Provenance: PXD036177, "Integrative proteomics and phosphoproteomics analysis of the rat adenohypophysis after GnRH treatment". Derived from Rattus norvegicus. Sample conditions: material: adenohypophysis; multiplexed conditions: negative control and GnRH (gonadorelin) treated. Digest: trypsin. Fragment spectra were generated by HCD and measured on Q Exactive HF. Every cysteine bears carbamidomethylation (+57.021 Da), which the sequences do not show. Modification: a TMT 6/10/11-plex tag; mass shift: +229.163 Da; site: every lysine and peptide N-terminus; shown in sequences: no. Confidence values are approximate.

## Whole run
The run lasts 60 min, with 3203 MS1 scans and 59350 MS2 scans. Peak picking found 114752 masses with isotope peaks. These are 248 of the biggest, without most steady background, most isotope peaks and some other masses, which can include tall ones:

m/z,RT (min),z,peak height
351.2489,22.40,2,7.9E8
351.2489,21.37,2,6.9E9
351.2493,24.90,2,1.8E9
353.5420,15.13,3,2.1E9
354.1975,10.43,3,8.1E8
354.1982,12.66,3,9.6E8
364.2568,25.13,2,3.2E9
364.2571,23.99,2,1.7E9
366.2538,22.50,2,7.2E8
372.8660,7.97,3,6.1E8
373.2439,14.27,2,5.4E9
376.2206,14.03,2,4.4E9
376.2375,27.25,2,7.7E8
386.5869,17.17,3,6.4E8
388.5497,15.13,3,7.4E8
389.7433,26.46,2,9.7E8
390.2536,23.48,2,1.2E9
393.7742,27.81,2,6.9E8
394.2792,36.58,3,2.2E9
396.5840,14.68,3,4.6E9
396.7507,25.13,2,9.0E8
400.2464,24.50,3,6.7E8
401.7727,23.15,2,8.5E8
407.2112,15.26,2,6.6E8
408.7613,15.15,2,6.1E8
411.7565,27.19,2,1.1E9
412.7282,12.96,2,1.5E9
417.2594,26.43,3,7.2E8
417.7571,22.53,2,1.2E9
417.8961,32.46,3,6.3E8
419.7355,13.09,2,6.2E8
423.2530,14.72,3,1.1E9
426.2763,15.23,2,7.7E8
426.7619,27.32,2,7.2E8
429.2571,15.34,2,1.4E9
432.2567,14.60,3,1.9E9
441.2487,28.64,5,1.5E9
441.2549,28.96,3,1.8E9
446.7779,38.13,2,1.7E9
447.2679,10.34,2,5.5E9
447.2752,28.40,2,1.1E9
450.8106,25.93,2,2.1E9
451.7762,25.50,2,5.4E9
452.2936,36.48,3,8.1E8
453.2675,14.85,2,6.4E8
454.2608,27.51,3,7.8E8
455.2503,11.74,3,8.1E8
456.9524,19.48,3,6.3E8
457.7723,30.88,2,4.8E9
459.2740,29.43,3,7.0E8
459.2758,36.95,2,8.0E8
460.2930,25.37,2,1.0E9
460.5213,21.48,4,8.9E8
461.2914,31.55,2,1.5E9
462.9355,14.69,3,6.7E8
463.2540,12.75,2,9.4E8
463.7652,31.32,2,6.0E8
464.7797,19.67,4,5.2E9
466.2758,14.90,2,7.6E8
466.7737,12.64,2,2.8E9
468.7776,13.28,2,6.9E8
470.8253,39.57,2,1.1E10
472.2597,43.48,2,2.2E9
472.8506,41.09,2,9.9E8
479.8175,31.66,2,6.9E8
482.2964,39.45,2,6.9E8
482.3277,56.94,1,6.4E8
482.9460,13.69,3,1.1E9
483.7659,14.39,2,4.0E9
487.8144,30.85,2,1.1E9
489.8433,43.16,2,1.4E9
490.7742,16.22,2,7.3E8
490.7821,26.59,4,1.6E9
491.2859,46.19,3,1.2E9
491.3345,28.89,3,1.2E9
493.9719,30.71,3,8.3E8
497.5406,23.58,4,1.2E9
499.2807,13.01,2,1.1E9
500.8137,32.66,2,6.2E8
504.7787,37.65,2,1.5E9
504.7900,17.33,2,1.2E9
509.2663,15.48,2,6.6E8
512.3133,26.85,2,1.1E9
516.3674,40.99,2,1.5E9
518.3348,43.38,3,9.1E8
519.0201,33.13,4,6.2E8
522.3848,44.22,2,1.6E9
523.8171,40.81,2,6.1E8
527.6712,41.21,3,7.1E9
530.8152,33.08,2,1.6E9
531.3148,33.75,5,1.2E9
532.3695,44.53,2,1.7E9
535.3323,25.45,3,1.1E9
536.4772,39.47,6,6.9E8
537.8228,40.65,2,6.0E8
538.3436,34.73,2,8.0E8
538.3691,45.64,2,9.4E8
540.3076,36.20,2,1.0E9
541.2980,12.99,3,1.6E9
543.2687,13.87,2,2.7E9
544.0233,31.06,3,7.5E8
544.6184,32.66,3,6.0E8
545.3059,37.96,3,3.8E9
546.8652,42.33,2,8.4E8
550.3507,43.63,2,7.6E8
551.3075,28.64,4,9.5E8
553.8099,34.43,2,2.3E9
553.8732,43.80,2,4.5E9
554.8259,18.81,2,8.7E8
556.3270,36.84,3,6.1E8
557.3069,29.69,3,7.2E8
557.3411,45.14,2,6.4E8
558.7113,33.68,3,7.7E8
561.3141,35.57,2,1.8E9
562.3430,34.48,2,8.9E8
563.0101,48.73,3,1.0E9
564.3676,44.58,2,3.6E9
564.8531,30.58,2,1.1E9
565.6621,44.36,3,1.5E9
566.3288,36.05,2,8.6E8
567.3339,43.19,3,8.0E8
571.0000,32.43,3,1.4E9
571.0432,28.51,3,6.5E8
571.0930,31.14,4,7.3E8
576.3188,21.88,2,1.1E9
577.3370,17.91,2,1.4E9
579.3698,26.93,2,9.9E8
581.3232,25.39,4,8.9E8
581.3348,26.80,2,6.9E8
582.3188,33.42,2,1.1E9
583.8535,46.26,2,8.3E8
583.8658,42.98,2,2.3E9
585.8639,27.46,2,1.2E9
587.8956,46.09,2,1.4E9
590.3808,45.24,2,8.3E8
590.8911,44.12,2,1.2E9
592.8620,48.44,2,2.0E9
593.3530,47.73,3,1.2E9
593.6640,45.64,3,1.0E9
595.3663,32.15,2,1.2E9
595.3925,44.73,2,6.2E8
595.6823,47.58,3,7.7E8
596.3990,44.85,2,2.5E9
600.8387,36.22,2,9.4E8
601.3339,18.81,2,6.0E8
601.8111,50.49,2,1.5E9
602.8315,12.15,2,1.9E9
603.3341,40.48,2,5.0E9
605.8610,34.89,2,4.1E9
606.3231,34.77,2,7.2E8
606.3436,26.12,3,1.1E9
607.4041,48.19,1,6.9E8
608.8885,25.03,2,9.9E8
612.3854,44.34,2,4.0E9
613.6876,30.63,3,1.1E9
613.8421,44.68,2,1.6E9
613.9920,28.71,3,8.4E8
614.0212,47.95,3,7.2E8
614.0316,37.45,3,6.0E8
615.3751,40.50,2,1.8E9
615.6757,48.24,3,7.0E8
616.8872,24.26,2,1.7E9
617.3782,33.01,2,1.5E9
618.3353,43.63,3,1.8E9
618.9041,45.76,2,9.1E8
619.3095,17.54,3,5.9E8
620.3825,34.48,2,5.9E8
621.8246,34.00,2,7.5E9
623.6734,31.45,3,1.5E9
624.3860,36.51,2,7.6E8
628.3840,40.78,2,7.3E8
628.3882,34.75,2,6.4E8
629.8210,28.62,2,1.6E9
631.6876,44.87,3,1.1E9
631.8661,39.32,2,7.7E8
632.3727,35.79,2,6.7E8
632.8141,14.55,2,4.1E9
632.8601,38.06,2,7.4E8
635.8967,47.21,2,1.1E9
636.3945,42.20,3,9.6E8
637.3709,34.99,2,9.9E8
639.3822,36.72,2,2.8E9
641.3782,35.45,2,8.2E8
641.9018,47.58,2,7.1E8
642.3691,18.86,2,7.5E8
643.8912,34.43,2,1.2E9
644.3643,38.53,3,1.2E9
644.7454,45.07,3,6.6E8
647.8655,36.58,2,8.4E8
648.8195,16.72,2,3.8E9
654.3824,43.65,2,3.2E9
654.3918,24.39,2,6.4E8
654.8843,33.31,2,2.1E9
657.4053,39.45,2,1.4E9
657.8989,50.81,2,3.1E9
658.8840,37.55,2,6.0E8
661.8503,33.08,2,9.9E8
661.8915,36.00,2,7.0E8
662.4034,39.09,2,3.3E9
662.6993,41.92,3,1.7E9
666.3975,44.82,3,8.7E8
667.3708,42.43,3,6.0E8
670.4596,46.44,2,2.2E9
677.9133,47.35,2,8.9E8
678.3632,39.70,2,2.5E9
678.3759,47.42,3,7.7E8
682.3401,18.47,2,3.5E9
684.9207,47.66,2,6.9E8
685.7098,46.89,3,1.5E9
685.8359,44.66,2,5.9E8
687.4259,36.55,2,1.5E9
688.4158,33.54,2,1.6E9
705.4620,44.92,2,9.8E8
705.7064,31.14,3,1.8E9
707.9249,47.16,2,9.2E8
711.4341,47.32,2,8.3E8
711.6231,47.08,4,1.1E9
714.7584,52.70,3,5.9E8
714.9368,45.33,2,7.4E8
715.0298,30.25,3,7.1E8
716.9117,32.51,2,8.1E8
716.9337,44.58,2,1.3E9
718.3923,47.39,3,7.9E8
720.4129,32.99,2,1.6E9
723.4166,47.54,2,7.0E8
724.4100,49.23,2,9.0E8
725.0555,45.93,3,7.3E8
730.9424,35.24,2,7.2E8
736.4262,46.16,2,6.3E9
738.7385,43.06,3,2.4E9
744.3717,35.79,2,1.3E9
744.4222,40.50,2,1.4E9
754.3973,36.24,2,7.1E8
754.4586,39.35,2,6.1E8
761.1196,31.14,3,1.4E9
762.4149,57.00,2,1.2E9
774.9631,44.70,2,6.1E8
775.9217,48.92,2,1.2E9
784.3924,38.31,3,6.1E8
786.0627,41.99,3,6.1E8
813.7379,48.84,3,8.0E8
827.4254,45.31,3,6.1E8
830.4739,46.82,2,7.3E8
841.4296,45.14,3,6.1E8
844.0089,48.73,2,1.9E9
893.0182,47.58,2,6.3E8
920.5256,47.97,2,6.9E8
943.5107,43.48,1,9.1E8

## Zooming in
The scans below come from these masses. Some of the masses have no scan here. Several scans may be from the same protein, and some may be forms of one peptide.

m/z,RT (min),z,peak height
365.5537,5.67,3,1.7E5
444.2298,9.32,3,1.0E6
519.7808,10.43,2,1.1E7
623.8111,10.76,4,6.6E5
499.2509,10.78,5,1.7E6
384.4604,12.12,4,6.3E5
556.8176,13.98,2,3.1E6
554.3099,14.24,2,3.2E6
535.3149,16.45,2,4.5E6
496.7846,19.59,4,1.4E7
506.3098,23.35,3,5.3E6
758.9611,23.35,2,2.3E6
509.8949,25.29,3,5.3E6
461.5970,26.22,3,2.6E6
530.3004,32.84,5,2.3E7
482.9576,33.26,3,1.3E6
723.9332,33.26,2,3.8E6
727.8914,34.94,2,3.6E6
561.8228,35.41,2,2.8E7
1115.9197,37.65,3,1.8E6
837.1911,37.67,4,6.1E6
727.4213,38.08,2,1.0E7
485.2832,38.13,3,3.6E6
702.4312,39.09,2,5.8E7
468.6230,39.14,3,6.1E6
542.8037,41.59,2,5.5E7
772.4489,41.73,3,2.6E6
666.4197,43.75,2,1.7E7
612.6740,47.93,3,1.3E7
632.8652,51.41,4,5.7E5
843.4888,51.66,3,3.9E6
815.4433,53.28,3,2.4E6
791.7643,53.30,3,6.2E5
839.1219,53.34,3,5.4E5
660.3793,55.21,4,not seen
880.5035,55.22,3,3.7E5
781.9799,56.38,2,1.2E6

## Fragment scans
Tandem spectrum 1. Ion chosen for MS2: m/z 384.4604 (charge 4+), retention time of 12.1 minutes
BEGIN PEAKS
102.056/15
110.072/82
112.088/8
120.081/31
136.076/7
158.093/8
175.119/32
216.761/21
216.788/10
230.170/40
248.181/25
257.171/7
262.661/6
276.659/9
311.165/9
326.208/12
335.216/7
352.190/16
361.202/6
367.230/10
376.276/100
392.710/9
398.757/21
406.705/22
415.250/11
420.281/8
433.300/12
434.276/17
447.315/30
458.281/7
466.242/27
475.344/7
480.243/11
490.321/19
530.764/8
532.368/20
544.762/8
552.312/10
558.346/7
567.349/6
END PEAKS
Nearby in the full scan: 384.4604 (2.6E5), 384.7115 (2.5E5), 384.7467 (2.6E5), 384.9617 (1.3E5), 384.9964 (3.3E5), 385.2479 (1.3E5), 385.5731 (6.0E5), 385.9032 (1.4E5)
Likeliest peptide: HRECFEAK
Confidence in the match: favoured, 80%
Protein: Meiosis regulator and mRNA stability factor 1 (Marf1, Q8VIG2), if the peptide is right
Interpreted peaks: 102.056 -> imm(E); 110.072 -> imm(H); 112.088 -> imm(R-NH3); 120.081 -> imm(F); 230.170 -> cleaved tag; 367.230 -> b1; 376.276 -> y1; 406.705 -> b4++; 447.315 -> y2; 480.243 -> b5++; 544.762 -> b6++; 558.346 -> y3-H2O

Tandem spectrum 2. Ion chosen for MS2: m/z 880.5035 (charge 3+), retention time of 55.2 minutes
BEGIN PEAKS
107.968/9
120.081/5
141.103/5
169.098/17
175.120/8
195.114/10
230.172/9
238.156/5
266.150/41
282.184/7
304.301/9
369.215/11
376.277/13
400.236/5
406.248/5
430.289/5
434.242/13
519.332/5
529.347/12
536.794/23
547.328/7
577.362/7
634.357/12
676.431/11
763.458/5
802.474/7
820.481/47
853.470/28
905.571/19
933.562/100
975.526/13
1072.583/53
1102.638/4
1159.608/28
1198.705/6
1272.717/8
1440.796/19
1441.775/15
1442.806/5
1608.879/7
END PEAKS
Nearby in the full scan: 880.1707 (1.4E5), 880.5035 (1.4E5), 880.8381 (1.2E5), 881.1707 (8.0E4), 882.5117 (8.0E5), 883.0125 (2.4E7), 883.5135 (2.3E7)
Likeliest peptide: TVFVSGLPPAPALSPPSFDLAGLR via the M+1 peak
Confidence in the match: secure, 99%
Protein: Mitochondrial ribosomal protein S30 (Mrps30, A0A8I6AUY4)
Interpreted peaks: 120.081 -> imm(F); 141.103 -> int. PA-CO; 169.098 -> int. PA; 175.120 -> y1; 195.114 -> int. PP; 230.172 -> cleaved tag; 266.150 -> int. PPA; 282.184 -> int. PAL; 369.215 -> int. PALS; 430.289 -> b2; 434.242 -> int. PPAPA; 529.347 -> y5; 536.794 -> y10++; 547.328 -> int. PPAPAL; 577.362 -> b3; 676.431 -> b4; 763.458 -> b5; 802.474 -> b6-H2O; 820.481 -> b6; 853.470 -> y17++; 905.571 -> a7; 933.562 -> b7; 975.526 -> y9; 1072.583 -> y10; 1159.608 -> y11; 1198.705 -> b10; 1440.796 -> y14; 1608.879 -> y16

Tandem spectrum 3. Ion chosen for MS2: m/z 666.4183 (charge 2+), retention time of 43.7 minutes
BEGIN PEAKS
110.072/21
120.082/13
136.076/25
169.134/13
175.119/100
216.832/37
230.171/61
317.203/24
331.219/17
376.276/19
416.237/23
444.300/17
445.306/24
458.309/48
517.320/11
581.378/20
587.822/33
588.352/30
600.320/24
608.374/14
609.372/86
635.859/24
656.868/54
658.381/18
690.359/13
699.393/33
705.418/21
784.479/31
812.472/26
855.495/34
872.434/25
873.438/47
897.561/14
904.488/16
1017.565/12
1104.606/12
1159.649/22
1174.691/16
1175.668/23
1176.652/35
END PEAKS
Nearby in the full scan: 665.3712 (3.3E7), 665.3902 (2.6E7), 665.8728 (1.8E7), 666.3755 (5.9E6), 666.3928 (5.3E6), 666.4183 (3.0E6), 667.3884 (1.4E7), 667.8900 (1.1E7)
Likeliest peptide: ADIINSLK
Confidence in the match: uncertain, 50%
Protein: Damage-control phosphatase ARMT1 (Armt1, Q6AYT5), if the peptide is right
Interpreted peaks: 230.171 -> cleaved tag; 376.276 -> y1; 416.237 -> b2
Another precursor seems to contribute: SISAPVIFDR, charge 2, m/z 667.39; its peaks: 175.119 -> y1; 517.320 -> b3; 588.352 -> b4; 784.479 -> b6; 897.561 -> b7; 904.488 -> y8; 1159.649 -> b9

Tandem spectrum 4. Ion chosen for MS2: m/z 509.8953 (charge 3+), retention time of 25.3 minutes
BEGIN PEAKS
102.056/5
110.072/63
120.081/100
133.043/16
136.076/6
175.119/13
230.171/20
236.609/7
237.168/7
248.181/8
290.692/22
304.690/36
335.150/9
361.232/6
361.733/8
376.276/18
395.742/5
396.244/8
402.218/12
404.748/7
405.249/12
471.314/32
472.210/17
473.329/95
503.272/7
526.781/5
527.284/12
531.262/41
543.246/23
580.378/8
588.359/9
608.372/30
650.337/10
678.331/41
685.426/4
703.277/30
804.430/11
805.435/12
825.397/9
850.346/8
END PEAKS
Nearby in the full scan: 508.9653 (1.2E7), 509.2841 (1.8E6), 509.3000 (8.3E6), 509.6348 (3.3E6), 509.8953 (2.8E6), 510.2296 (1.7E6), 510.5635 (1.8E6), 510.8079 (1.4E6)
Likeliest peptide: GDEFFCAHCR
Confidence in the match: secure, 99%
Protein: HscB mitochondrial iron-sulfur cluster co-chaperone (Hscb, A0A8I6A2K9)
Interpreted peaks: 102.056 -> imm(E); 110.072 -> imm(H); 120.081 -> imm(F); 133.043 -> imm(C(cam)); 175.119 -> y1; 230.171 -> cleaved tag; 236.609 -> y3++; 335.150 -> y2; 402.218 -> b2; 472.210 -> y3; 503.272 -> a3; 531.262 -> b3; 543.246 -> y4; 650.337 -> a4; 678.331 -> b4; 703.277 -> y5; 825.397 -> b5; 850.346 -> y6
Another precursor seems to contribute: LAGHLSEDPK, charge 3, m/z 508.97; its peaks: 376.276 -> y1; 471.314 -> b3; 473.329 -> y2; 588.359 -> y3; 608.372 -> b4; 804.430 -> y5

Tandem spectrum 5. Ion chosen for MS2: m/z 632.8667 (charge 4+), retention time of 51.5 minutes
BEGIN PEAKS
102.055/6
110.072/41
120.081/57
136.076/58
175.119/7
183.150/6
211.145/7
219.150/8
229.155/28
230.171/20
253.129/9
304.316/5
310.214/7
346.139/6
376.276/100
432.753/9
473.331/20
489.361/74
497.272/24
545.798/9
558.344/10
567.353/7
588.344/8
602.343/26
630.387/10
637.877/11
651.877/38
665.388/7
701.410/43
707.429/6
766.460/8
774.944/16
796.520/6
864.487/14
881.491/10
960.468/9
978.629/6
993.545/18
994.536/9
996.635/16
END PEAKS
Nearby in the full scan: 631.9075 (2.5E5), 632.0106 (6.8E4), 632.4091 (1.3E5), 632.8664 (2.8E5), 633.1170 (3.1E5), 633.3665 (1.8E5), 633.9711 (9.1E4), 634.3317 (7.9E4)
Likeliest peptide: VVMAPHEPLVVFVDNYIK
Confidence in the match: secure, 99%
Protein: Vacuolar protein sorting-associated protein 53 homolog (Vps53, A6HGU5)
Interpreted peaks: 102.055 -> imm(E); 110.072 -> imm(H); 120.081 -> imm(F); 136.076 -> imm(Y); 183.150 -> int. PL-CO; 211.145 -> int. PL; 230.171 -> cleaved tag; 310.214 -> int. PLV; 376.276 -> y1; 432.753 -> b6++; 489.361 -> y2; 497.272 -> b7++; 545.798 -> b8++; 602.343 -> b9++; 630.387 -> b4; 651.877 -> b10++; 701.410 -> b11++; 766.460 -> y4; 774.944 -> b12++; 864.487 -> b6; 881.491 -> y5; 993.545 -> b7

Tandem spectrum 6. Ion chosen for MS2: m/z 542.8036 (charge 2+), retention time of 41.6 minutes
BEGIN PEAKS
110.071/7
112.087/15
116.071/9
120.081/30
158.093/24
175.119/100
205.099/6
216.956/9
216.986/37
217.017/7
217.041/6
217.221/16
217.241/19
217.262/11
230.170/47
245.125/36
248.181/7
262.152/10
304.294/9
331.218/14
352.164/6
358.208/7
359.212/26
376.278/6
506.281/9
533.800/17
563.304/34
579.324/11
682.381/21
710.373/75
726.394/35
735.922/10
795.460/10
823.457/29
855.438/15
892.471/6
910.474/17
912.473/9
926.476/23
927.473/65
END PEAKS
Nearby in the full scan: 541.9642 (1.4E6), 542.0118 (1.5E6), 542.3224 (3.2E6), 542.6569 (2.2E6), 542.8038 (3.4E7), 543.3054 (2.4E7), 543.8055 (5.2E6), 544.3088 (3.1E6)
Likeliest peptide: EFGFLSR
Confidence in the match: secure, 99%
Protein: Adenosine 5'-monophosphoramidase HINT3 (Hint3, Q8K3P7)
Interpreted peaks: 112.087 -> imm(R-NH3); 120.081 -> imm(F); 158.093 -> y1-NH3; 175.119 -> y1; 205.099 -> int. FG; 230.170 -> cleaved tag; 245.125 -> y2-NH3; 262.152 -> y2; 331.218 -> a1; 352.164 -> int. FGF; 358.208 -> y3-NH3; 359.212 -> b1; 506.281 -> b2; 533.800 -> precursor-H2O++; 563.304 -> b3; 579.324 -> y5; 682.381 -> a4; 710.373 -> b4; 726.394 -> y6; 795.460 -> a5; 823.457 -> b5; 892.471 -> b6-H2O

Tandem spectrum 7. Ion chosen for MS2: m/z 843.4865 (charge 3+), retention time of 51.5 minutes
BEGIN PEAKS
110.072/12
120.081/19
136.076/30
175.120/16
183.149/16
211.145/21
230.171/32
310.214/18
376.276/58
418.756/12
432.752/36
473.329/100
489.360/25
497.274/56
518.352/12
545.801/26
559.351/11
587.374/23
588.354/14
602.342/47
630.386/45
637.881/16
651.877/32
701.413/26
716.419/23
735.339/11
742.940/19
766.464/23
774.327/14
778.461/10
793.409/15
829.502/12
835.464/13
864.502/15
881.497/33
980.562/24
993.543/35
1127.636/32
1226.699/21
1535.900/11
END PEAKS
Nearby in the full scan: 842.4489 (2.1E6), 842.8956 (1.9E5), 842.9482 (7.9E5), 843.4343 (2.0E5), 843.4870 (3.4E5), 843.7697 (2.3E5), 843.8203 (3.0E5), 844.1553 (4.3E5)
Same neutral mass as scan 5, at another charge and at about the same time. The peaks in common include that scan's b8++, b9++, b10++, b11++, y1, y2, y4 and y5.
Likeliest peptide: VVMAPHEPLVVFVDNYIK
Confidence in the match: secure, 99%
Protein: Vacuolar protein sorting-associated protein 53 homolog (Vps53, A6HGU5)
Interpreted peaks: 110.072 -> imm(H); 120.081 -> imm(F); 136.076 -> imm(Y); 183.149 -> int. PL-CO; 211.145 -> int. PL; 230.171 -> cleaved tag; 310.214 -> int. PLV; 376.276 -> y1; 432.752 -> b6++; 489.360 -> y2; 497.274 -> b7++; 545.801 -> b8++; 559.351 -> b3; 602.342 -> b9++; 630.386 -> b4; 651.877 -> b10++; 701.413 -> b11++; 766.464 -> y4; 864.502 -> b6; 881.497 -> y5; 980.562 -> y6; 993.543 -> b7; 1127.636 -> y7; 1226.699 -> y8; 1535.900 -> y11

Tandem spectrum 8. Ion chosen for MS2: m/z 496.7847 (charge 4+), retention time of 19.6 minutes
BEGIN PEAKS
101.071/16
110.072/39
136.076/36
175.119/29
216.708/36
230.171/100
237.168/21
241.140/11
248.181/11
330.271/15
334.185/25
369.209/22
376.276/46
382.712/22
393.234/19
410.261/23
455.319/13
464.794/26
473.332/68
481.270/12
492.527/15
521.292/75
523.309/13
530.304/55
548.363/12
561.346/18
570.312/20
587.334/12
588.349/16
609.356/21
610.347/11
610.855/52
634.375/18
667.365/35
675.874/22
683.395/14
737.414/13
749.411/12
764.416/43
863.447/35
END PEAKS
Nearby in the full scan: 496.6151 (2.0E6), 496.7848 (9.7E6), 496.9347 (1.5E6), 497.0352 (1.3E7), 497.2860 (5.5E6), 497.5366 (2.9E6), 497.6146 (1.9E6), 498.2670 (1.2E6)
Likeliest peptide: YQINDKPHNQIR
Confidence in the match: secure, 99%
Protein: Mitochondrial ribosomal protein S30 (Mrps30, A0A8I6AUY4)
Interpreted peaks: 101.071 -> imm(Q); 110.072 -> imm(H); 136.076 -> imm(Y); 175.119 -> y1; 230.171 -> cleaved tag; 334.185 -> y5++; 382.712 -> y6++; 393.234 -> b1; 455.319 -> int. KP; 492.527 -> precursor-NH3++++; 521.292 -> b2; 530.304 -> y4; 561.346 -> y7++; 587.334 -> int. NDK; 610.347 -> y8-NH3++; 610.855 -> b6++; 634.375 -> b3; 667.365 -> y5; 675.874 -> y9++; 764.416 -> y6; 863.447 -> b5

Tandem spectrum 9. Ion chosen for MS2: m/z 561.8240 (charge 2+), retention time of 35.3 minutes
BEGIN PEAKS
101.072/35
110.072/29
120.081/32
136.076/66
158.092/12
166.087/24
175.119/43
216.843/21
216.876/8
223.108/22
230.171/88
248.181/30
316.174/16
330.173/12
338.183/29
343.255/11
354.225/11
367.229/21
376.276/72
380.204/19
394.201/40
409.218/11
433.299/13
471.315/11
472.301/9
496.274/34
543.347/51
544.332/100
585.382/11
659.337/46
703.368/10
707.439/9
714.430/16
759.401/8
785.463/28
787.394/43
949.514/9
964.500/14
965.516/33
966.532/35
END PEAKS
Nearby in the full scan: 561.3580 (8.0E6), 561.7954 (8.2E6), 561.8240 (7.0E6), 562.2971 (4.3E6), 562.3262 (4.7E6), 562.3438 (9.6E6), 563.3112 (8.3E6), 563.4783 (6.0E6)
Likeliest peptide: LELEAYR
Confidence in the match: secure, 99%
Protein: Telomeric repeat-binding factor 2-interacting protein 1 (Terf2ip, Q5EAN7)
Interpreted peaks: 136.076 -> imm(Y); 158.092 -> y1-NH3; 175.119 -> y1; 230.171 -> cleaved tag; 338.183 -> y2; 343.255 -> b1; 409.218 -> y3; 472.301 -> b2; 585.382 -> b3; 714.430 -> b4; 785.463 -> b5

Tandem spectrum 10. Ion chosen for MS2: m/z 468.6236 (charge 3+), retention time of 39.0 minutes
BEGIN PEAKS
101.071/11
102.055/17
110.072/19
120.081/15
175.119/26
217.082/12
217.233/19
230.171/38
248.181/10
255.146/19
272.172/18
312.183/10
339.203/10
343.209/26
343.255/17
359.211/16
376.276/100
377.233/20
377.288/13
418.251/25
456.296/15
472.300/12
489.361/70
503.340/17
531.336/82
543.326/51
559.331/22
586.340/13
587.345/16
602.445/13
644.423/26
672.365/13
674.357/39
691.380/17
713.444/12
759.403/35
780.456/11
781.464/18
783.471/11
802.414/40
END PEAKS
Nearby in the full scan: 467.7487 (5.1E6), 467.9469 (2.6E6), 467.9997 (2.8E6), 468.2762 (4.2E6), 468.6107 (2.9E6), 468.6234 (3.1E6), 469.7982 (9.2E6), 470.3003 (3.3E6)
Likeliest peptide: LTDDQLIK
Confidence in the match: secure, 99%
Protein: Endoplasmic reticulum lectin (Erlec1, A6JQD3)
Interpreted peaks: 101.071 -> imm(Q); 230.171 -> cleaved tag; 343.255 -> b1; 376.276 -> y1; 489.361 -> y2; 531.336 -> a3; 559.331 -> b3; 602.445 -> y3; 674.357 -> b4; 802.414 -> b5

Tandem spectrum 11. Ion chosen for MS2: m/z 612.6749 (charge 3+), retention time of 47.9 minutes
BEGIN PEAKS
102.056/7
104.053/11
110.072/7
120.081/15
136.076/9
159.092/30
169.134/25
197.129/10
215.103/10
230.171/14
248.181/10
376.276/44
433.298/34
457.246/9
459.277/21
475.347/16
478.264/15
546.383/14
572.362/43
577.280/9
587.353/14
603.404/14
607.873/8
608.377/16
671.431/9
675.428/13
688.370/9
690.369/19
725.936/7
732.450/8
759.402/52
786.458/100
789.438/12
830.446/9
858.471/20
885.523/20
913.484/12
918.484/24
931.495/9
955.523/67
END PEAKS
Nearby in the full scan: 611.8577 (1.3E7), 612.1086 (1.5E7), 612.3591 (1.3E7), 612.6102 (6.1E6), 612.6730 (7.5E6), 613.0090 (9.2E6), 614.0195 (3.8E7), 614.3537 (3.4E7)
Likeliest peptide: DTELAATMVELGK
Confidence in the match: probable, 90%
Competing matches: ESMLVEWEQVK (outside chance, 5%)
Protein: PDZ domain-containing protein GIPC1 (Gipc1, Q9Z254)
Interpreted peaks under the best match: 102.056 -> imm(E); 104.053 -> imm(M); 230.171 -> cleaved tag; 376.276 -> y1; 433.298 -> y2; 546.383 -> y3; 675.428 -> y4; 688.370 -> b4; 759.402 -> b5; 830.446 -> b6; 913.484 -> b7-H2O; 931.495 -> b7

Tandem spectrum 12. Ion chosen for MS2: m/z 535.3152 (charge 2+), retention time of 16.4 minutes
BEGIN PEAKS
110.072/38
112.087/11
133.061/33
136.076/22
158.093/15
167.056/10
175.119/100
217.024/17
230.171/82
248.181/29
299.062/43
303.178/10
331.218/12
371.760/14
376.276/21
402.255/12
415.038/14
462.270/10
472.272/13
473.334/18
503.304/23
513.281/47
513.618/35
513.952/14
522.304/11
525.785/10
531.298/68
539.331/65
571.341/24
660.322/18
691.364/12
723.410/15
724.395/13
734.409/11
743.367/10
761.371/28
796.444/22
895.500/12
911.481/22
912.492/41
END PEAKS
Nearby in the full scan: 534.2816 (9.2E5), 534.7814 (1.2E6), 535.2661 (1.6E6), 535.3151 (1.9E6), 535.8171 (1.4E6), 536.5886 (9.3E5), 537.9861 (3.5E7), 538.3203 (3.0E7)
Likeliest peptide: TAEPPAVR
Confidence in the match: secure, 98%
Protein: Damage-control phosphatase ARMT1 (Armt1, Q6AYT5)
Interpreted peaks: 112.087 -> imm(R-NH3); 158.093 -> y1-NH3; 175.119 -> y1; 230.171 -> cleaved tag; 331.218 -> b1; 402.255 -> b2; 503.304 -> a3; 522.304 -> y5-NH3; 531.298 -> b3; 539.331 -> y5; 796.444 -> b6

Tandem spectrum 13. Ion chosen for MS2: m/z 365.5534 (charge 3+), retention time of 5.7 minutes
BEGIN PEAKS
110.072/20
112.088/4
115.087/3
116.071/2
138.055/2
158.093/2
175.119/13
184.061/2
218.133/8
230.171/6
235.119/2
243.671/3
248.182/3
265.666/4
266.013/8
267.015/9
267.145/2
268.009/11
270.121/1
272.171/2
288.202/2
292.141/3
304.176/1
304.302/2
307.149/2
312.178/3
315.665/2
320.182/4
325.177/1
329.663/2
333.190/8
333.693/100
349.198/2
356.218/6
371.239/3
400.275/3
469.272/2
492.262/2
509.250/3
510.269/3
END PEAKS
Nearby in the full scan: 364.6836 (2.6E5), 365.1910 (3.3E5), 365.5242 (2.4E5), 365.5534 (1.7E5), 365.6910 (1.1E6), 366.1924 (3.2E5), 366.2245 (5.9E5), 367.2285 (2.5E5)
Likeliest peptide: no reliable match

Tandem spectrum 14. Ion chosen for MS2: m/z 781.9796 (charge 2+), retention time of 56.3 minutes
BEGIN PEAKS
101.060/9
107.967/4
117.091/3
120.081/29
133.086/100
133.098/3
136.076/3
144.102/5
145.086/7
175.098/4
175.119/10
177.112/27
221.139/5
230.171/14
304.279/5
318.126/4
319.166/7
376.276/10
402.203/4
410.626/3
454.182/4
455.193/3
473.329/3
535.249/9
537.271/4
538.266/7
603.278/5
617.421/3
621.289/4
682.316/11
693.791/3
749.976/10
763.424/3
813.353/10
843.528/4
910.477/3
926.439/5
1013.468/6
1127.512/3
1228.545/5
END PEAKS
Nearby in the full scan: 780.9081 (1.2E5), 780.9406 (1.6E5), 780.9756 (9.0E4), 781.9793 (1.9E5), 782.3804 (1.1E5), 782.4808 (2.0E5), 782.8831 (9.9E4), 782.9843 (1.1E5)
Likeliest peptide: unidentified

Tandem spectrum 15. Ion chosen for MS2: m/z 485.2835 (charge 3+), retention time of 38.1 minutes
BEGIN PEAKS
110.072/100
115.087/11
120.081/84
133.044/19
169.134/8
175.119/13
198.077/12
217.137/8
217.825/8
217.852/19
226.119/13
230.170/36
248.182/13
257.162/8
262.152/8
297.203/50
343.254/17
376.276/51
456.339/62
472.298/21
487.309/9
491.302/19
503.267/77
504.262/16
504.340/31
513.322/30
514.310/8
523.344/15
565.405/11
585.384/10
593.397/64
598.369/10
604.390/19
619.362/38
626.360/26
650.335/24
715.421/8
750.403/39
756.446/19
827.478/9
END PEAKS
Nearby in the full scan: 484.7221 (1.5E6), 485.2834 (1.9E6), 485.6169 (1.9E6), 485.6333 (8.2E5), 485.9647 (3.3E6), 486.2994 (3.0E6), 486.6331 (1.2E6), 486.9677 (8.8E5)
Likeliest peptide: ELLGGGANPLQR
Confidence in the match: probable, 90%
Protein: Mitochondrial disaggregase (Clpb, Q9WTT2)
Interpreted peaks: 175.119 -> y1; 230.170 -> cleaved tag; 257.162 -> y4++; 472.298 -> b2; 513.322 -> y4; 585.384 -> b3; 756.446 -> b6; 827.478 -> b7

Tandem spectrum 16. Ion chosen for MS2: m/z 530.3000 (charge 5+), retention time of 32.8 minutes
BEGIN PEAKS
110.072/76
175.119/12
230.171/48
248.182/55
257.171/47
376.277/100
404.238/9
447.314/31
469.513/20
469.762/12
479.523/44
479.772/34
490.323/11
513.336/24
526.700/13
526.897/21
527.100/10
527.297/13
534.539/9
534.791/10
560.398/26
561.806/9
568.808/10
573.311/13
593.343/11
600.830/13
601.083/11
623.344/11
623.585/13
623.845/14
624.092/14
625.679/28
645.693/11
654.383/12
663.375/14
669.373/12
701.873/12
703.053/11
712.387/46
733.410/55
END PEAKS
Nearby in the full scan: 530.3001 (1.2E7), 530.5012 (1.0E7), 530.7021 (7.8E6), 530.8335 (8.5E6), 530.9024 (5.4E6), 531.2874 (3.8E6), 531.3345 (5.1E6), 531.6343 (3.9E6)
Likeliest peptide: unidentified

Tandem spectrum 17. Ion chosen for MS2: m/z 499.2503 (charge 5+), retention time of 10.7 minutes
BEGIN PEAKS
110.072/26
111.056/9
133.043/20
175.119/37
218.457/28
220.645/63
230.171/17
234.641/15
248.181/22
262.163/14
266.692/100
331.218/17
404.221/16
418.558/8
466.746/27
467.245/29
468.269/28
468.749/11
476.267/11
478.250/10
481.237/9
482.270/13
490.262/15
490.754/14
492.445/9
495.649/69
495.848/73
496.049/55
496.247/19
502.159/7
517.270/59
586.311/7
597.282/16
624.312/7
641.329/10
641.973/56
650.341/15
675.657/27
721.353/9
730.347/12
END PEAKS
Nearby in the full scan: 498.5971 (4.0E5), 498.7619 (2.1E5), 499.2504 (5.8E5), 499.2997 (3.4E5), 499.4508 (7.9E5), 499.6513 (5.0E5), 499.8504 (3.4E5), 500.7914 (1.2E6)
Likeliest peptide: THTGERPYQCPECDKR
Confidence in the match: secure, 99%
Protein: Zinc finger protein 771 (Zfp771, F1M1R7)
Interpreted peaks: 110.072 -> imm(H); 133.043 -> imm(C(cam)); 175.119 -> y1; 230.171 -> cleaved tag; 234.641 -> b2++; 266.692 -> y2++; 331.218 -> b1; 404.221 -> y4++; 468.269 -> b2; 468.749 -> y5++; 495.649 -> precursor-H2O^5; 495.848 -> precursor-NH3^5; 496.049 -> precursor-NH3^5 iso1; 496.247 -> precursor-NH3^5 iso2; 502.159 -> int. PECD; 517.270 -> y6++; 586.311 -> b8++; 597.282 -> y7++; 641.329 -> b9-H2O++; 641.973 -> y13+++; 650.341 -> b9++; 675.657 -> y14+++; 721.353 -> y15+++; 730.347 -> b10++

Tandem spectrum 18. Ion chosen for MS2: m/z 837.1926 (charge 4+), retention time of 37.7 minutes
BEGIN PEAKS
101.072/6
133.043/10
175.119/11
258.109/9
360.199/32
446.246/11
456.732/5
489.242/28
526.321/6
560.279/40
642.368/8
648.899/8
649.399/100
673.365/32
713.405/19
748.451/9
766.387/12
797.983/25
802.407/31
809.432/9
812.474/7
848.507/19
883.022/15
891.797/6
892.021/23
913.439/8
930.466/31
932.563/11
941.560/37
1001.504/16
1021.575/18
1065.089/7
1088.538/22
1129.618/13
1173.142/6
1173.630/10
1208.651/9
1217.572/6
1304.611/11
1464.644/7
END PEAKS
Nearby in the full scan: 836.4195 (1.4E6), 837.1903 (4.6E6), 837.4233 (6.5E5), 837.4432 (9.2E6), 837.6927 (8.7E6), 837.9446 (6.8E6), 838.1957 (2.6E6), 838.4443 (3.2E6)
Likeliest peptide: SEPVAVQKPTVTSVCSESAQELAEGQR
Confidence in the match: secure, 99%
Protein: Isoform 2 of PDZ and LIM domain protein 5 (Pdlim5, Q62920-2) (or a close relative)
Interpreted peaks: 101.072 -> imm(Q); 133.043 -> imm(C(cam)); 175.119 -> y1; 258.109 -> int. QE; 360.199 -> y3; 446.246 -> b2; 456.732 -> y8-H2O++; 489.242 -> y4; 560.279 -> y5; 642.368 -> b4; 649.399 -> b8++; 673.365 -> y6; 713.405 -> b5; 748.451 -> b10++; 797.983 -> b11++; 802.407 -> y7; 812.474 -> b6; 848.507 -> b12++; 883.022 -> b13-H2O++; 892.021 -> b13++; 913.439 -> y8-NH3; 930.466 -> y8; 941.560 -> b14++; 1001.504 -> y9; 1021.575 -> b15++; 1065.089 -> b16++; 1088.538 -> y10; 1129.618 -> b17++; 1208.651 -> b19++; 1217.572 -> y11; 1304.611 -> y12; 1464.644 -> y13

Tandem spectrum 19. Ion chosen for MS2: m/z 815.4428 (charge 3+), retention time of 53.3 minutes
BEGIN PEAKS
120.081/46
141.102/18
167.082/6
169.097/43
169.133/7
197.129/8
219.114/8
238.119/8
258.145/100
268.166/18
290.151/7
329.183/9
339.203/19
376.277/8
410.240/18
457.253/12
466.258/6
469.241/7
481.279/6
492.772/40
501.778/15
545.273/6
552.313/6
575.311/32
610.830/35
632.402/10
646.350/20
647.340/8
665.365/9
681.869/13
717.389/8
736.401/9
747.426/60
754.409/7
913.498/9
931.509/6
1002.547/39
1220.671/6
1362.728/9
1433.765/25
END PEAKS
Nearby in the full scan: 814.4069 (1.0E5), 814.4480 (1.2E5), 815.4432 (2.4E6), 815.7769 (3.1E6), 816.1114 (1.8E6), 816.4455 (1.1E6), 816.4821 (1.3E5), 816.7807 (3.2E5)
Likeliest peptide: AFLADPSAFAAAAPVAAATTAAPAA
Confidence in the match: probable, 90%
Protein: Large ribosomal subunit protein uL10 (Rplp0, P19945)
Interpreted peaks: 120.081 -> imm(F); 141.102 -> int. AP-CO; 169.097 -> int. AP; 169.133 -> int. PV-CO; 197.129 -> int. PV; 219.114 -> int. AF; 258.145 -> y3; 268.166 -> int. APV; 290.151 -> int. AFA; 329.183 -> y4; 339.203 -> int. AAPV; 410.240 -> int. PVAAA; 545.273 -> int. PSAFAA; 632.402 -> b4; 747.426 -> b5; 913.498 -> b7-H2O; 931.509 -> b7; 1002.547 -> b8; 1362.728 -> b12; 1433.765 -> b13

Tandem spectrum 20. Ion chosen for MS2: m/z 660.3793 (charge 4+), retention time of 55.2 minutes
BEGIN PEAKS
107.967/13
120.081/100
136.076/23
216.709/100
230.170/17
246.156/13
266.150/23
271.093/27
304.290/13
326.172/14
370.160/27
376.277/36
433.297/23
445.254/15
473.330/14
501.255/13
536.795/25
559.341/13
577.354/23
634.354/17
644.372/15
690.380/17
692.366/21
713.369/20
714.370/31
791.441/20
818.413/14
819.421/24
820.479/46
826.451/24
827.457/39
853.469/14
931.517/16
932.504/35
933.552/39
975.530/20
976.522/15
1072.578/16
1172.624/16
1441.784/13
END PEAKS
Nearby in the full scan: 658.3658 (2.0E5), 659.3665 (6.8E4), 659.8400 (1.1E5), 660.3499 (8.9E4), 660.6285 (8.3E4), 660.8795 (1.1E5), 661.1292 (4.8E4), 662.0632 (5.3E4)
Likeliest peptide: TVFVSGLPPAPALSPPSFDLAGLR
Confidence in the match: probable, 90%
Protein: Mitochondrial ribosomal protein S30 (Mrps30, A0A8I6AUY4)
Interpreted peaks: 120.081 -> imm(F); 230.170 -> cleaved tag; 266.150 -> int. PPA; 536.795 -> y10++; 559.341 -> b3-H2O; 577.354 -> b3; 644.372 -> y6; 791.441 -> y7; 820.479 -> b6; 853.469 -> y17++; 933.552 -> b7; 975.530 -> y9; 1072.578 -> y10

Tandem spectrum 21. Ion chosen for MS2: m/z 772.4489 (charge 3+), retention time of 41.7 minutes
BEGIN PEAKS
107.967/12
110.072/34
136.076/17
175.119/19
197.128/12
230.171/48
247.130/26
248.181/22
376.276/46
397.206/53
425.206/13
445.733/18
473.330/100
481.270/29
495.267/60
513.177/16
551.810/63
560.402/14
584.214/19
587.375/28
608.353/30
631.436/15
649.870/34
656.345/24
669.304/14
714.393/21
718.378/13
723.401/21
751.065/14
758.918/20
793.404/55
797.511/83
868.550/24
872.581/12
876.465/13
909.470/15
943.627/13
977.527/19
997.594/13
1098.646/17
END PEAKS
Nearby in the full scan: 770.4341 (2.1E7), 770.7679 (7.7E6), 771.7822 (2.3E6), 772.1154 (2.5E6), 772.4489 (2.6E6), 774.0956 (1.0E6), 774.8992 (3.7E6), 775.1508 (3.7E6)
Likeliest peptide: APEEHPTLLTEAPLNPK
Confidence in the match: probable, 90%
Protein: Actin, alpha skeletal muscle (Acta1, P68136) (or a close relative)
Interpreted peaks: 110.072 -> imm(H); 230.171 -> cleaved tag; 376.276 -> y1; 397.206 -> b5++; 445.733 -> b6++; 473.330 -> y2; 587.375 -> y3; 656.345 -> b4; 793.404 -> b5; 797.511 -> y5; 868.550 -> y6; 997.594 -> y7; 1098.646 -> y8

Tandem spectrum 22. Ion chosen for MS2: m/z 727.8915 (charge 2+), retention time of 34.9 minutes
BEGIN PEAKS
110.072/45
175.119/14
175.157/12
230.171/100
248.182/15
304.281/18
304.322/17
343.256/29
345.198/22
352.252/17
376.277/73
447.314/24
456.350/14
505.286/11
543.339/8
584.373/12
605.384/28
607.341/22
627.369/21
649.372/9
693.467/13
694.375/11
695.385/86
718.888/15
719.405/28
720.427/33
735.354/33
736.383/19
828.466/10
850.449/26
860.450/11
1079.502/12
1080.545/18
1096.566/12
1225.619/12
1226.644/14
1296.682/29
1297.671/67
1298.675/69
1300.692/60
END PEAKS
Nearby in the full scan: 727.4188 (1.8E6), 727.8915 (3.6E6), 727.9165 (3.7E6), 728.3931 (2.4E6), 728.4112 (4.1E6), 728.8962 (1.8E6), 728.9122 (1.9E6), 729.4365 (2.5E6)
Likeliest peptide: DQFDICAK
Confidence in the match: favoured, 75%
Protein: Solute carrier family 12 member 4 (Slc12a4, Q63632), if the peptide is right
Interpreted peaks: 230.171 -> cleaved tag; 345.198 -> b1; 376.277 -> y1; 447.314 -> y2; 607.341 -> y3; 718.888 -> precursor-H2O++; 720.427 -> y4; 735.354 -> b4; 1079.502 -> b7

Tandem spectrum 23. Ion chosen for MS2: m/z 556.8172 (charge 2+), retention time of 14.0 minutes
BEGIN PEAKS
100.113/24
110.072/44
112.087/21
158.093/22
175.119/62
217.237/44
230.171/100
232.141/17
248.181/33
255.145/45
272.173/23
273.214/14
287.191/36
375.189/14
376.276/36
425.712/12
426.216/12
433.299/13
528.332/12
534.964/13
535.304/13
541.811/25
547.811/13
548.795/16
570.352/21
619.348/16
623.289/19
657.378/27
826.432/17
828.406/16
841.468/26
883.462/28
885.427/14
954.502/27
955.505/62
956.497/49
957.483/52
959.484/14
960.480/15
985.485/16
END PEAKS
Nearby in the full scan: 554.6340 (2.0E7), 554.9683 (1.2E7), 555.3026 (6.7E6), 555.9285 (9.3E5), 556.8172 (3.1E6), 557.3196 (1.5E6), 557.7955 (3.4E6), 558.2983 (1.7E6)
Likeliest peptide: GPVSSPSPR
Confidence in the match: secure, 98%
Protein: Mediator of RNA polymerase II transcription subunit 26 (Med26, A0ABK0LT16)
Interpreted peaks: 112.087 -> imm(R-NH3); 158.093 -> y1-NH3; 175.119 -> y1; 230.171 -> cleaved tag; 255.145 -> y2-NH3; 272.173 -> y2; 287.191 -> b1; 547.811 -> precursor-H2O++; 570.352 -> b4; 657.378 -> b5; 826.432 -> y8; 841.468 -> b7

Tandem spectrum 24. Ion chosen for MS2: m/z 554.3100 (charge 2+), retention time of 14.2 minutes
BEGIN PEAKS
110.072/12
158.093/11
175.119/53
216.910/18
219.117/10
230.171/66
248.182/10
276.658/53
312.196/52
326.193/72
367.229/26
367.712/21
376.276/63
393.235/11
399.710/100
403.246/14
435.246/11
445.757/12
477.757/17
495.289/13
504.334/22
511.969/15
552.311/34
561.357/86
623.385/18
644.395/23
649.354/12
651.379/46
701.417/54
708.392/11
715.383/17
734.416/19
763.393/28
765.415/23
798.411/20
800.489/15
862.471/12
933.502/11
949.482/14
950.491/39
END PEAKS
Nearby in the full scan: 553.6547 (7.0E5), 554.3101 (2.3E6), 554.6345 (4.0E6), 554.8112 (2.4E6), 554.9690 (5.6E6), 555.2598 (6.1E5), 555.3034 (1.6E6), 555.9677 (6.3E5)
Likeliest peptide: YGAQNVAR
Confidence in the match: probable, 90%
Protein: Telomeric repeat-binding factor 2-interacting protein 1 (Terf2ip, Q5EAN7)
Interpreted peaks: 158.093 -> y1-NH3; 175.119 -> y1; 230.171 -> cleaved tag; 393.235 -> b1; 649.354 -> b4; 715.383 -> y7; 763.393 -> b5; 862.471 -> b6; 933.502 -> b7

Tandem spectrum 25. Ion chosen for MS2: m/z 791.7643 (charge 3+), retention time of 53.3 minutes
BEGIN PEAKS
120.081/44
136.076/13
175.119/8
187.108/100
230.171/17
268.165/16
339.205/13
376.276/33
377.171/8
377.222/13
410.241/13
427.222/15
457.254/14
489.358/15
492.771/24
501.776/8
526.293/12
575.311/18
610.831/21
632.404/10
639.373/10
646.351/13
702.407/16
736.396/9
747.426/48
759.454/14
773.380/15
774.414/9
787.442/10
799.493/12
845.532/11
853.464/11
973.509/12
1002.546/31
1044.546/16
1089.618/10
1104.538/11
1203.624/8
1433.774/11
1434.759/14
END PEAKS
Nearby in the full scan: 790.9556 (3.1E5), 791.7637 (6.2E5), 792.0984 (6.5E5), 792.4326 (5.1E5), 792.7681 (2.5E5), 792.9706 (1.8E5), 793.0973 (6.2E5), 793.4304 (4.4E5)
Against scan 19, the neutral mass is about 71.04 Da lighter. Recurring here: scan 19's b4, b5, b8 and b13. Shifted by that mass: scan 19's y3 to 187.108 (y2 here).
Likeliest peptide: AFLADPSAFAAAAPVAAATTAAPA
Confidence in the match: uncertain, 60%
Protein: Large ribosomal subunit protein uL10 (Rplp0, P19945), if the peptide is right
Interpreted peaks: 120.081 -> imm(F); 187.108 -> y2; 230.171 -> cleaved tag; 268.165 -> int. APV; 339.205 -> int. AAPV; 410.241 -> int. PVAAA; 632.404 -> b4; 747.426 -> b5; 1002.546 -> b8; 1433.774 -> b13

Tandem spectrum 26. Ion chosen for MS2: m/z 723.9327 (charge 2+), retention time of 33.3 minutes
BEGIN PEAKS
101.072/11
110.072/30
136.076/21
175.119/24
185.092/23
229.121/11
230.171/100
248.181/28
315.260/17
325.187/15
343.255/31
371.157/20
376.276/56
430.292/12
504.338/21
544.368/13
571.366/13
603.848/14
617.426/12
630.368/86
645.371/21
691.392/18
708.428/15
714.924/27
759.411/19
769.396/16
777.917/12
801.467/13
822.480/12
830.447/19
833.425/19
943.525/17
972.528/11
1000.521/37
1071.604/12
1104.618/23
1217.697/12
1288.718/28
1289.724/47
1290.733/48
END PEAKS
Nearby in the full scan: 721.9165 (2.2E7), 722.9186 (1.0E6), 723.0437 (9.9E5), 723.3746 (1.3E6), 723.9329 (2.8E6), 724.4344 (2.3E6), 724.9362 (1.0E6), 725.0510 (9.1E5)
Likeliest peptide: LSAEEAIQK
Confidence in the match: secure, 99%
Protein: Neurobeachin-like 1 (Nbeal1, A0A8I6AQT8)
Interpreted peaks: 101.072 -> imm(Q); 230.171 -> cleaved tag; 315.260 -> a1; 343.255 -> b1; 376.276 -> y1; 430.292 -> b2; 504.338 -> y2; 617.426 -> y3; 630.368 -> b4; 714.924 -> precursor-H2O++; 759.411 -> b5; 830.447 -> b6; 943.525 -> b7; 1071.604 -> b8; 1104.618 -> y8

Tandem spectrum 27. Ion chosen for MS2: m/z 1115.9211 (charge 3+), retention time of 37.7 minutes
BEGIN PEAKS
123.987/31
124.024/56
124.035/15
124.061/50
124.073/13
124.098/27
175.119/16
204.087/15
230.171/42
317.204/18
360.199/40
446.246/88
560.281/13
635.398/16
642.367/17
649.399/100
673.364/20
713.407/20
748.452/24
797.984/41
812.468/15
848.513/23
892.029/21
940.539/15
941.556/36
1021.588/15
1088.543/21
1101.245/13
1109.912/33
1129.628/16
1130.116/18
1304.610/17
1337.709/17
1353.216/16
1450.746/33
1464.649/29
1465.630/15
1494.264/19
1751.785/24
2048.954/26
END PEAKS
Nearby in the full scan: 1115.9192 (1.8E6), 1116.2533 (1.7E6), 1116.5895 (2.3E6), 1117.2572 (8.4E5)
Same neutral mass as scan 18, in a different charge state and at about the same time. Recurring here: that scan's b17++, y1, y3, y5, y6, y10, y12 and y13.
Likeliest peptide: SEPVAVQKPTVTSVCSESAQELAEGQR
Confidence in the match: secure, 99%
Protein: Isoform 2 of PDZ and LIM domain protein 5 (Pdlim5, Q62920-2) (or a close relative)
Interpreted peaks: 175.119 -> y1; 230.171 -> cleaved tag; 317.204 -> b1; 360.199 -> y3; 446.246 -> b2; 560.281 -> y5; 642.367 -> b4; 649.399 -> b8++; 673.364 -> y6; 713.407 -> b5; 748.452 -> b10++; 797.984 -> b11++; 812.468 -> b6; 848.513 -> b12++; 892.029 -> b13++; 940.539 -> b7; 941.556 -> b14++; 1021.588 -> b15++; 1088.543 -> y10; 1109.912 -> precursor-H2O+++; 1129.628 -> b17++; 1304.610 -> y12; 1450.746 -> y25++; 1464.649 -> y13; 1751.785 -> y16; 2048.954 -> y19

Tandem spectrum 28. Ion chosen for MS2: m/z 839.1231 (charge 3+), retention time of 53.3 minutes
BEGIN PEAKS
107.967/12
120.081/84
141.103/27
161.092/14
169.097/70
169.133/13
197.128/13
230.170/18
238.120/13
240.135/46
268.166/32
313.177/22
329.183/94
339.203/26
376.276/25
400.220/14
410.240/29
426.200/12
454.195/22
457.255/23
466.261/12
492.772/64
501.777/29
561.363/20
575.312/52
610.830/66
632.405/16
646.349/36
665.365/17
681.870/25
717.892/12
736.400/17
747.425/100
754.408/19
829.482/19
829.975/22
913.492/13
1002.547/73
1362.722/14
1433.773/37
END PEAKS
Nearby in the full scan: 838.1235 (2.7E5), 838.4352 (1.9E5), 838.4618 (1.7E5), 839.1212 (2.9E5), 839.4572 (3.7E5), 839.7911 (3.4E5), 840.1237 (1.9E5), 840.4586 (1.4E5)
Compared with scan 19, the neutral mass is about 71.04 Da heavier. The peaks in common include scan 19's b4, b5, b8, b12 and b13. Moved by the same mass: that scan's y3 to 329.183 (y4 here), y4 to 400.220 (y5 here).
Likeliest peptide: AFLADPSAFAAAAPVAAATTAAPAAA
Confidence in the match: probable, 90%
Protein: Large ribosomal subunit protein uL10 (Rplp0, P19945)
Interpreted peaks: 120.081 -> imm(F); 161.092 -> y2; 230.170 -> cleaved tag; 240.135 -> int. AAP; 268.166 -> int. APV; 329.183 -> y4; 339.203 -> int. AAPV; 400.220 -> y5; 410.240 -> int. PVAAA; 561.363 -> b3; 632.405 -> b4; 747.425 -> b5; 913.492 -> b7-H2O; 1002.547 -> b8; 1362.722 -> b12; 1433.773 -> b13

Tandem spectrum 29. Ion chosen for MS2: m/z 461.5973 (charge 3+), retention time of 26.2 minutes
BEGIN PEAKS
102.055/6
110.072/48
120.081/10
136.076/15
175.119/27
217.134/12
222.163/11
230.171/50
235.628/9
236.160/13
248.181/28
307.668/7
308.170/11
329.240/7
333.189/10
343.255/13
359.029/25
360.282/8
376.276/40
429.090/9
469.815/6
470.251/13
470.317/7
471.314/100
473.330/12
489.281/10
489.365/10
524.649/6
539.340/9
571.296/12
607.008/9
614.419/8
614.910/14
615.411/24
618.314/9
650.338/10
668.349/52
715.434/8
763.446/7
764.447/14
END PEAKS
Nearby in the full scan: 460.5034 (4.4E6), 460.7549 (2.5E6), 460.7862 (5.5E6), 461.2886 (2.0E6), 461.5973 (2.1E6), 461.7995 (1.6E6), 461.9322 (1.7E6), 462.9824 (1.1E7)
Likeliest peptide: LQPFPTHASR
Confidence in the match: secure, 99%
Protein: GIT ArfGAP 2 (Git2, A0A8I6A5F6)
Interpreted peaks: 110.072 -> imm(H); 120.081 -> imm(F); 175.119 -> y1; 230.171 -> cleaved tag; 235.628 -> y4++; 333.189 -> y3; 343.255 -> b1; 470.251 -> y4; 471.314 -> b2; 571.296 -> y5; 650.338 -> y6-H2O; 668.349 -> y6; 715.434 -> b4

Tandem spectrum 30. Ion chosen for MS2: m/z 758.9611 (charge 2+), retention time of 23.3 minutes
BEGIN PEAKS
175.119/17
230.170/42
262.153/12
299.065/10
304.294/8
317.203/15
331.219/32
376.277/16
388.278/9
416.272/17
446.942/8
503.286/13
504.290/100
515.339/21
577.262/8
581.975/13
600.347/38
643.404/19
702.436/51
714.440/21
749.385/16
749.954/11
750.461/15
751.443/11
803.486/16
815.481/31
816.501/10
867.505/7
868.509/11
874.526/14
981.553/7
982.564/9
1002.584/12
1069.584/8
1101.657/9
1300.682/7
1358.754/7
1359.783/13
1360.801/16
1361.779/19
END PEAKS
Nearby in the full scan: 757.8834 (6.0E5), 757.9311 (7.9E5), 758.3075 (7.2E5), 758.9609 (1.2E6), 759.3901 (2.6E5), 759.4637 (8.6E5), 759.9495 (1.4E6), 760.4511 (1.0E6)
Likeliest peptide: SVVQATPQTK
Confidence in the match: secure, 99%
Protein: Regulatory factor X1 (Rfx1, D3ZQ82)
Interpreted peaks: 230.170 -> cleaved tag; 317.203 -> b1; 376.277 -> y1; 388.278 -> a2; 416.272 -> b2; 515.339 -> b3; 643.404 -> b4; 702.436 -> y4; 714.440 -> b5; 749.954 -> precursor-H2O++; 750.461 -> precursor-H2O++ iso1; 803.486 -> y5; 815.481 -> b6; 874.526 -> y6; 1002.584 -> y7; 1101.657 -> y8

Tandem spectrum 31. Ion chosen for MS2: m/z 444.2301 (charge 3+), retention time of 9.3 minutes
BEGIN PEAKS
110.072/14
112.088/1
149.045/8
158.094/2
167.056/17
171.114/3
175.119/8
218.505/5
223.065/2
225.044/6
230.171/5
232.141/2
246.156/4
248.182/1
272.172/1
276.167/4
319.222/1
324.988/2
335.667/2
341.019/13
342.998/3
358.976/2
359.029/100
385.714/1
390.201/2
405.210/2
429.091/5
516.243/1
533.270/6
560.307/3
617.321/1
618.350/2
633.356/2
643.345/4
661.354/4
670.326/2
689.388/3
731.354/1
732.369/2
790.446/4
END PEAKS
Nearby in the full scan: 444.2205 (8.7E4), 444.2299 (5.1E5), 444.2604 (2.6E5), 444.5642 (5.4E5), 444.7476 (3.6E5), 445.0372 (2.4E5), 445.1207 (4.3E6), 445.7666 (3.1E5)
Likeliest peptide: CLGTHQETR
Confidence in the match: secure, 99%
Protein: Zinc finger, HIT-type containing 1 (Znhit1, D3ZNG9)
Interpreted peaks: 110.072 -> imm(H); 112.088 -> imm(R-NH3); 158.094 -> y1-NH3; 175.119 -> y1; 230.171 -> cleaved tag; 276.167 -> y2; 335.667 -> y5++; 390.201 -> b1; 405.210 -> y3; 516.243 -> y4-NH3; 533.270 -> y4; 560.307 -> b3; 633.356 -> a4; 643.345 -> b4-H2O; 661.354 -> b4; 670.326 -> y5

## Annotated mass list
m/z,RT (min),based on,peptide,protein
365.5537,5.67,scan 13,unknown,-
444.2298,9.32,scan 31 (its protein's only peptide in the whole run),CLGTHQETR,Znhit1 (rests on one peptide)
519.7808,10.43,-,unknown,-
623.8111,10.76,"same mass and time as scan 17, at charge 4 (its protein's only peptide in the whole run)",THTGERPYQCPECDKR,Zfp771 (rests on one peptide)
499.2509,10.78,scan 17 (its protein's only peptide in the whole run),THTGERPYQCPECDKR,Zfp771 (rests on one peptide)
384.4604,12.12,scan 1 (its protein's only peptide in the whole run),HRECFEAK (uncertain),"Marf1, if the peptide is right (rests on one peptide)"
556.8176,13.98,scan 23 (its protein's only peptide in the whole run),GPVSSPSPR,Med26 (rests on one peptide)
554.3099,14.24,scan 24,YGAQNVAR,Terf2ip
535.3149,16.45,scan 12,TAEPPAVR,Armt1
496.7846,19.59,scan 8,YQINDKPHNQIR,Mrps30
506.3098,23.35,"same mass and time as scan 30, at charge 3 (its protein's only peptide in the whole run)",SVVQATPQTK,Rfx1 (rests on one peptide)
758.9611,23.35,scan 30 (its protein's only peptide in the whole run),SVVQATPQTK,Rfx1 (rests on one peptide)
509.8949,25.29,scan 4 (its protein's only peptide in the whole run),GDEFFCAHCR,Hscb (rests on one peptide)
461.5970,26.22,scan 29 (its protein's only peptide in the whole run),LQPFPTHASR,Git2 (rests on one peptide)
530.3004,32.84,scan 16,unknown,-
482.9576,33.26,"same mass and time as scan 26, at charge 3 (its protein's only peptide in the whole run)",LSAEEAIQK,Nbeal1 (rests on one peptide)
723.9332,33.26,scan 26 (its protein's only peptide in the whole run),LSAEEAIQK,Nbeal1 (rests on one peptide)
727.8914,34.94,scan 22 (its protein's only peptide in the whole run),DQFDICAK (uncertain),"Slc12a4, if the peptide is right (rests on one peptide)"
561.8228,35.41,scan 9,LELEAYR,Terf2ip
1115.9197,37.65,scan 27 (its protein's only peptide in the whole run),SEPVAVQKPTVTSVCSESAQELAEGQR,Pdlim5 (or a close relative) (rests on one peptide)
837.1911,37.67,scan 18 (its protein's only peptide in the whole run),SEPVAVQKPTVTSVCSESAQELAEGQR,Pdlim5 (or a close relative) (rests on one peptide)
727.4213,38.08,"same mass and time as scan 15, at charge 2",ELLGGGANPLQR,Clpb
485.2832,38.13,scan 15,ELLGGGANPLQR,Clpb
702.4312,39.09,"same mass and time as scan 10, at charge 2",LTDDQLIK,Erlec1
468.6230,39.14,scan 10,LTDDQLIK,Erlec1
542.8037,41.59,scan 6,EFGFLSR,Hint3
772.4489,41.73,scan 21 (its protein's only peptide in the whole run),APEEHPTLLTEAPLNPK,Acta1 (or a close relative) (rests on one peptide)
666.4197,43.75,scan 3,ADIINSLK (uncertain),"Armt1, if the peptide is right"
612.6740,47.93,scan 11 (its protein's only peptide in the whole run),DTELAATMVELGK,Gipc1 (rests on one peptide)
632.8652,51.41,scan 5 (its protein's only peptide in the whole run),VVMAPHEPLVVFVDNYIK,Vps53 (rests on one peptide)
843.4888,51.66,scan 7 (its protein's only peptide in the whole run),VVMAPHEPLVVFVDNYIK,Vps53 (rests on one peptide)
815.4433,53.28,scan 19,AFLADPSAFAAAAPVAAATTAAPAA,Rplp0
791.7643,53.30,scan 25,AFLADPSAFAAAAPVAAATTAAPA (uncertain),"Rplp0, if the peptide is right"
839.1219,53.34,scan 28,AFLADPSAFAAAAPVAAATTAAPAAA,Rplp0
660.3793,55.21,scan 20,TVFVSGLPPAPALSPPSFDLAGLR,Mrps30
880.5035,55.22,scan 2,TVFVSGLPPAPALSPPSFDLAGLR via the M+1 peak,Mrps30
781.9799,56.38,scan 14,unknown,-

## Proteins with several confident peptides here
- Scans 2, 8 and 20: 2 peptides of Mitochondrial ribosomal protein S30 (Mrps30, A0A8I6AUY4). These scans cover residues 112-135 and 223-234 of its 467 residues.
- Scans 9 and 24: 2 peptides of Telomeric repeat-binding factor 2-interacting protein 1 (Terf2ip, Q5EAN7). These scans cover residues 94-100 and 379-386 of its 393 residues.
- Scans 19 and 28: 2 peptides of Large ribosomal subunit protein uL10 (Rplp0, P19945). These scans cover residues 267-292 of its 317 residues. Scan 25 may belong here too.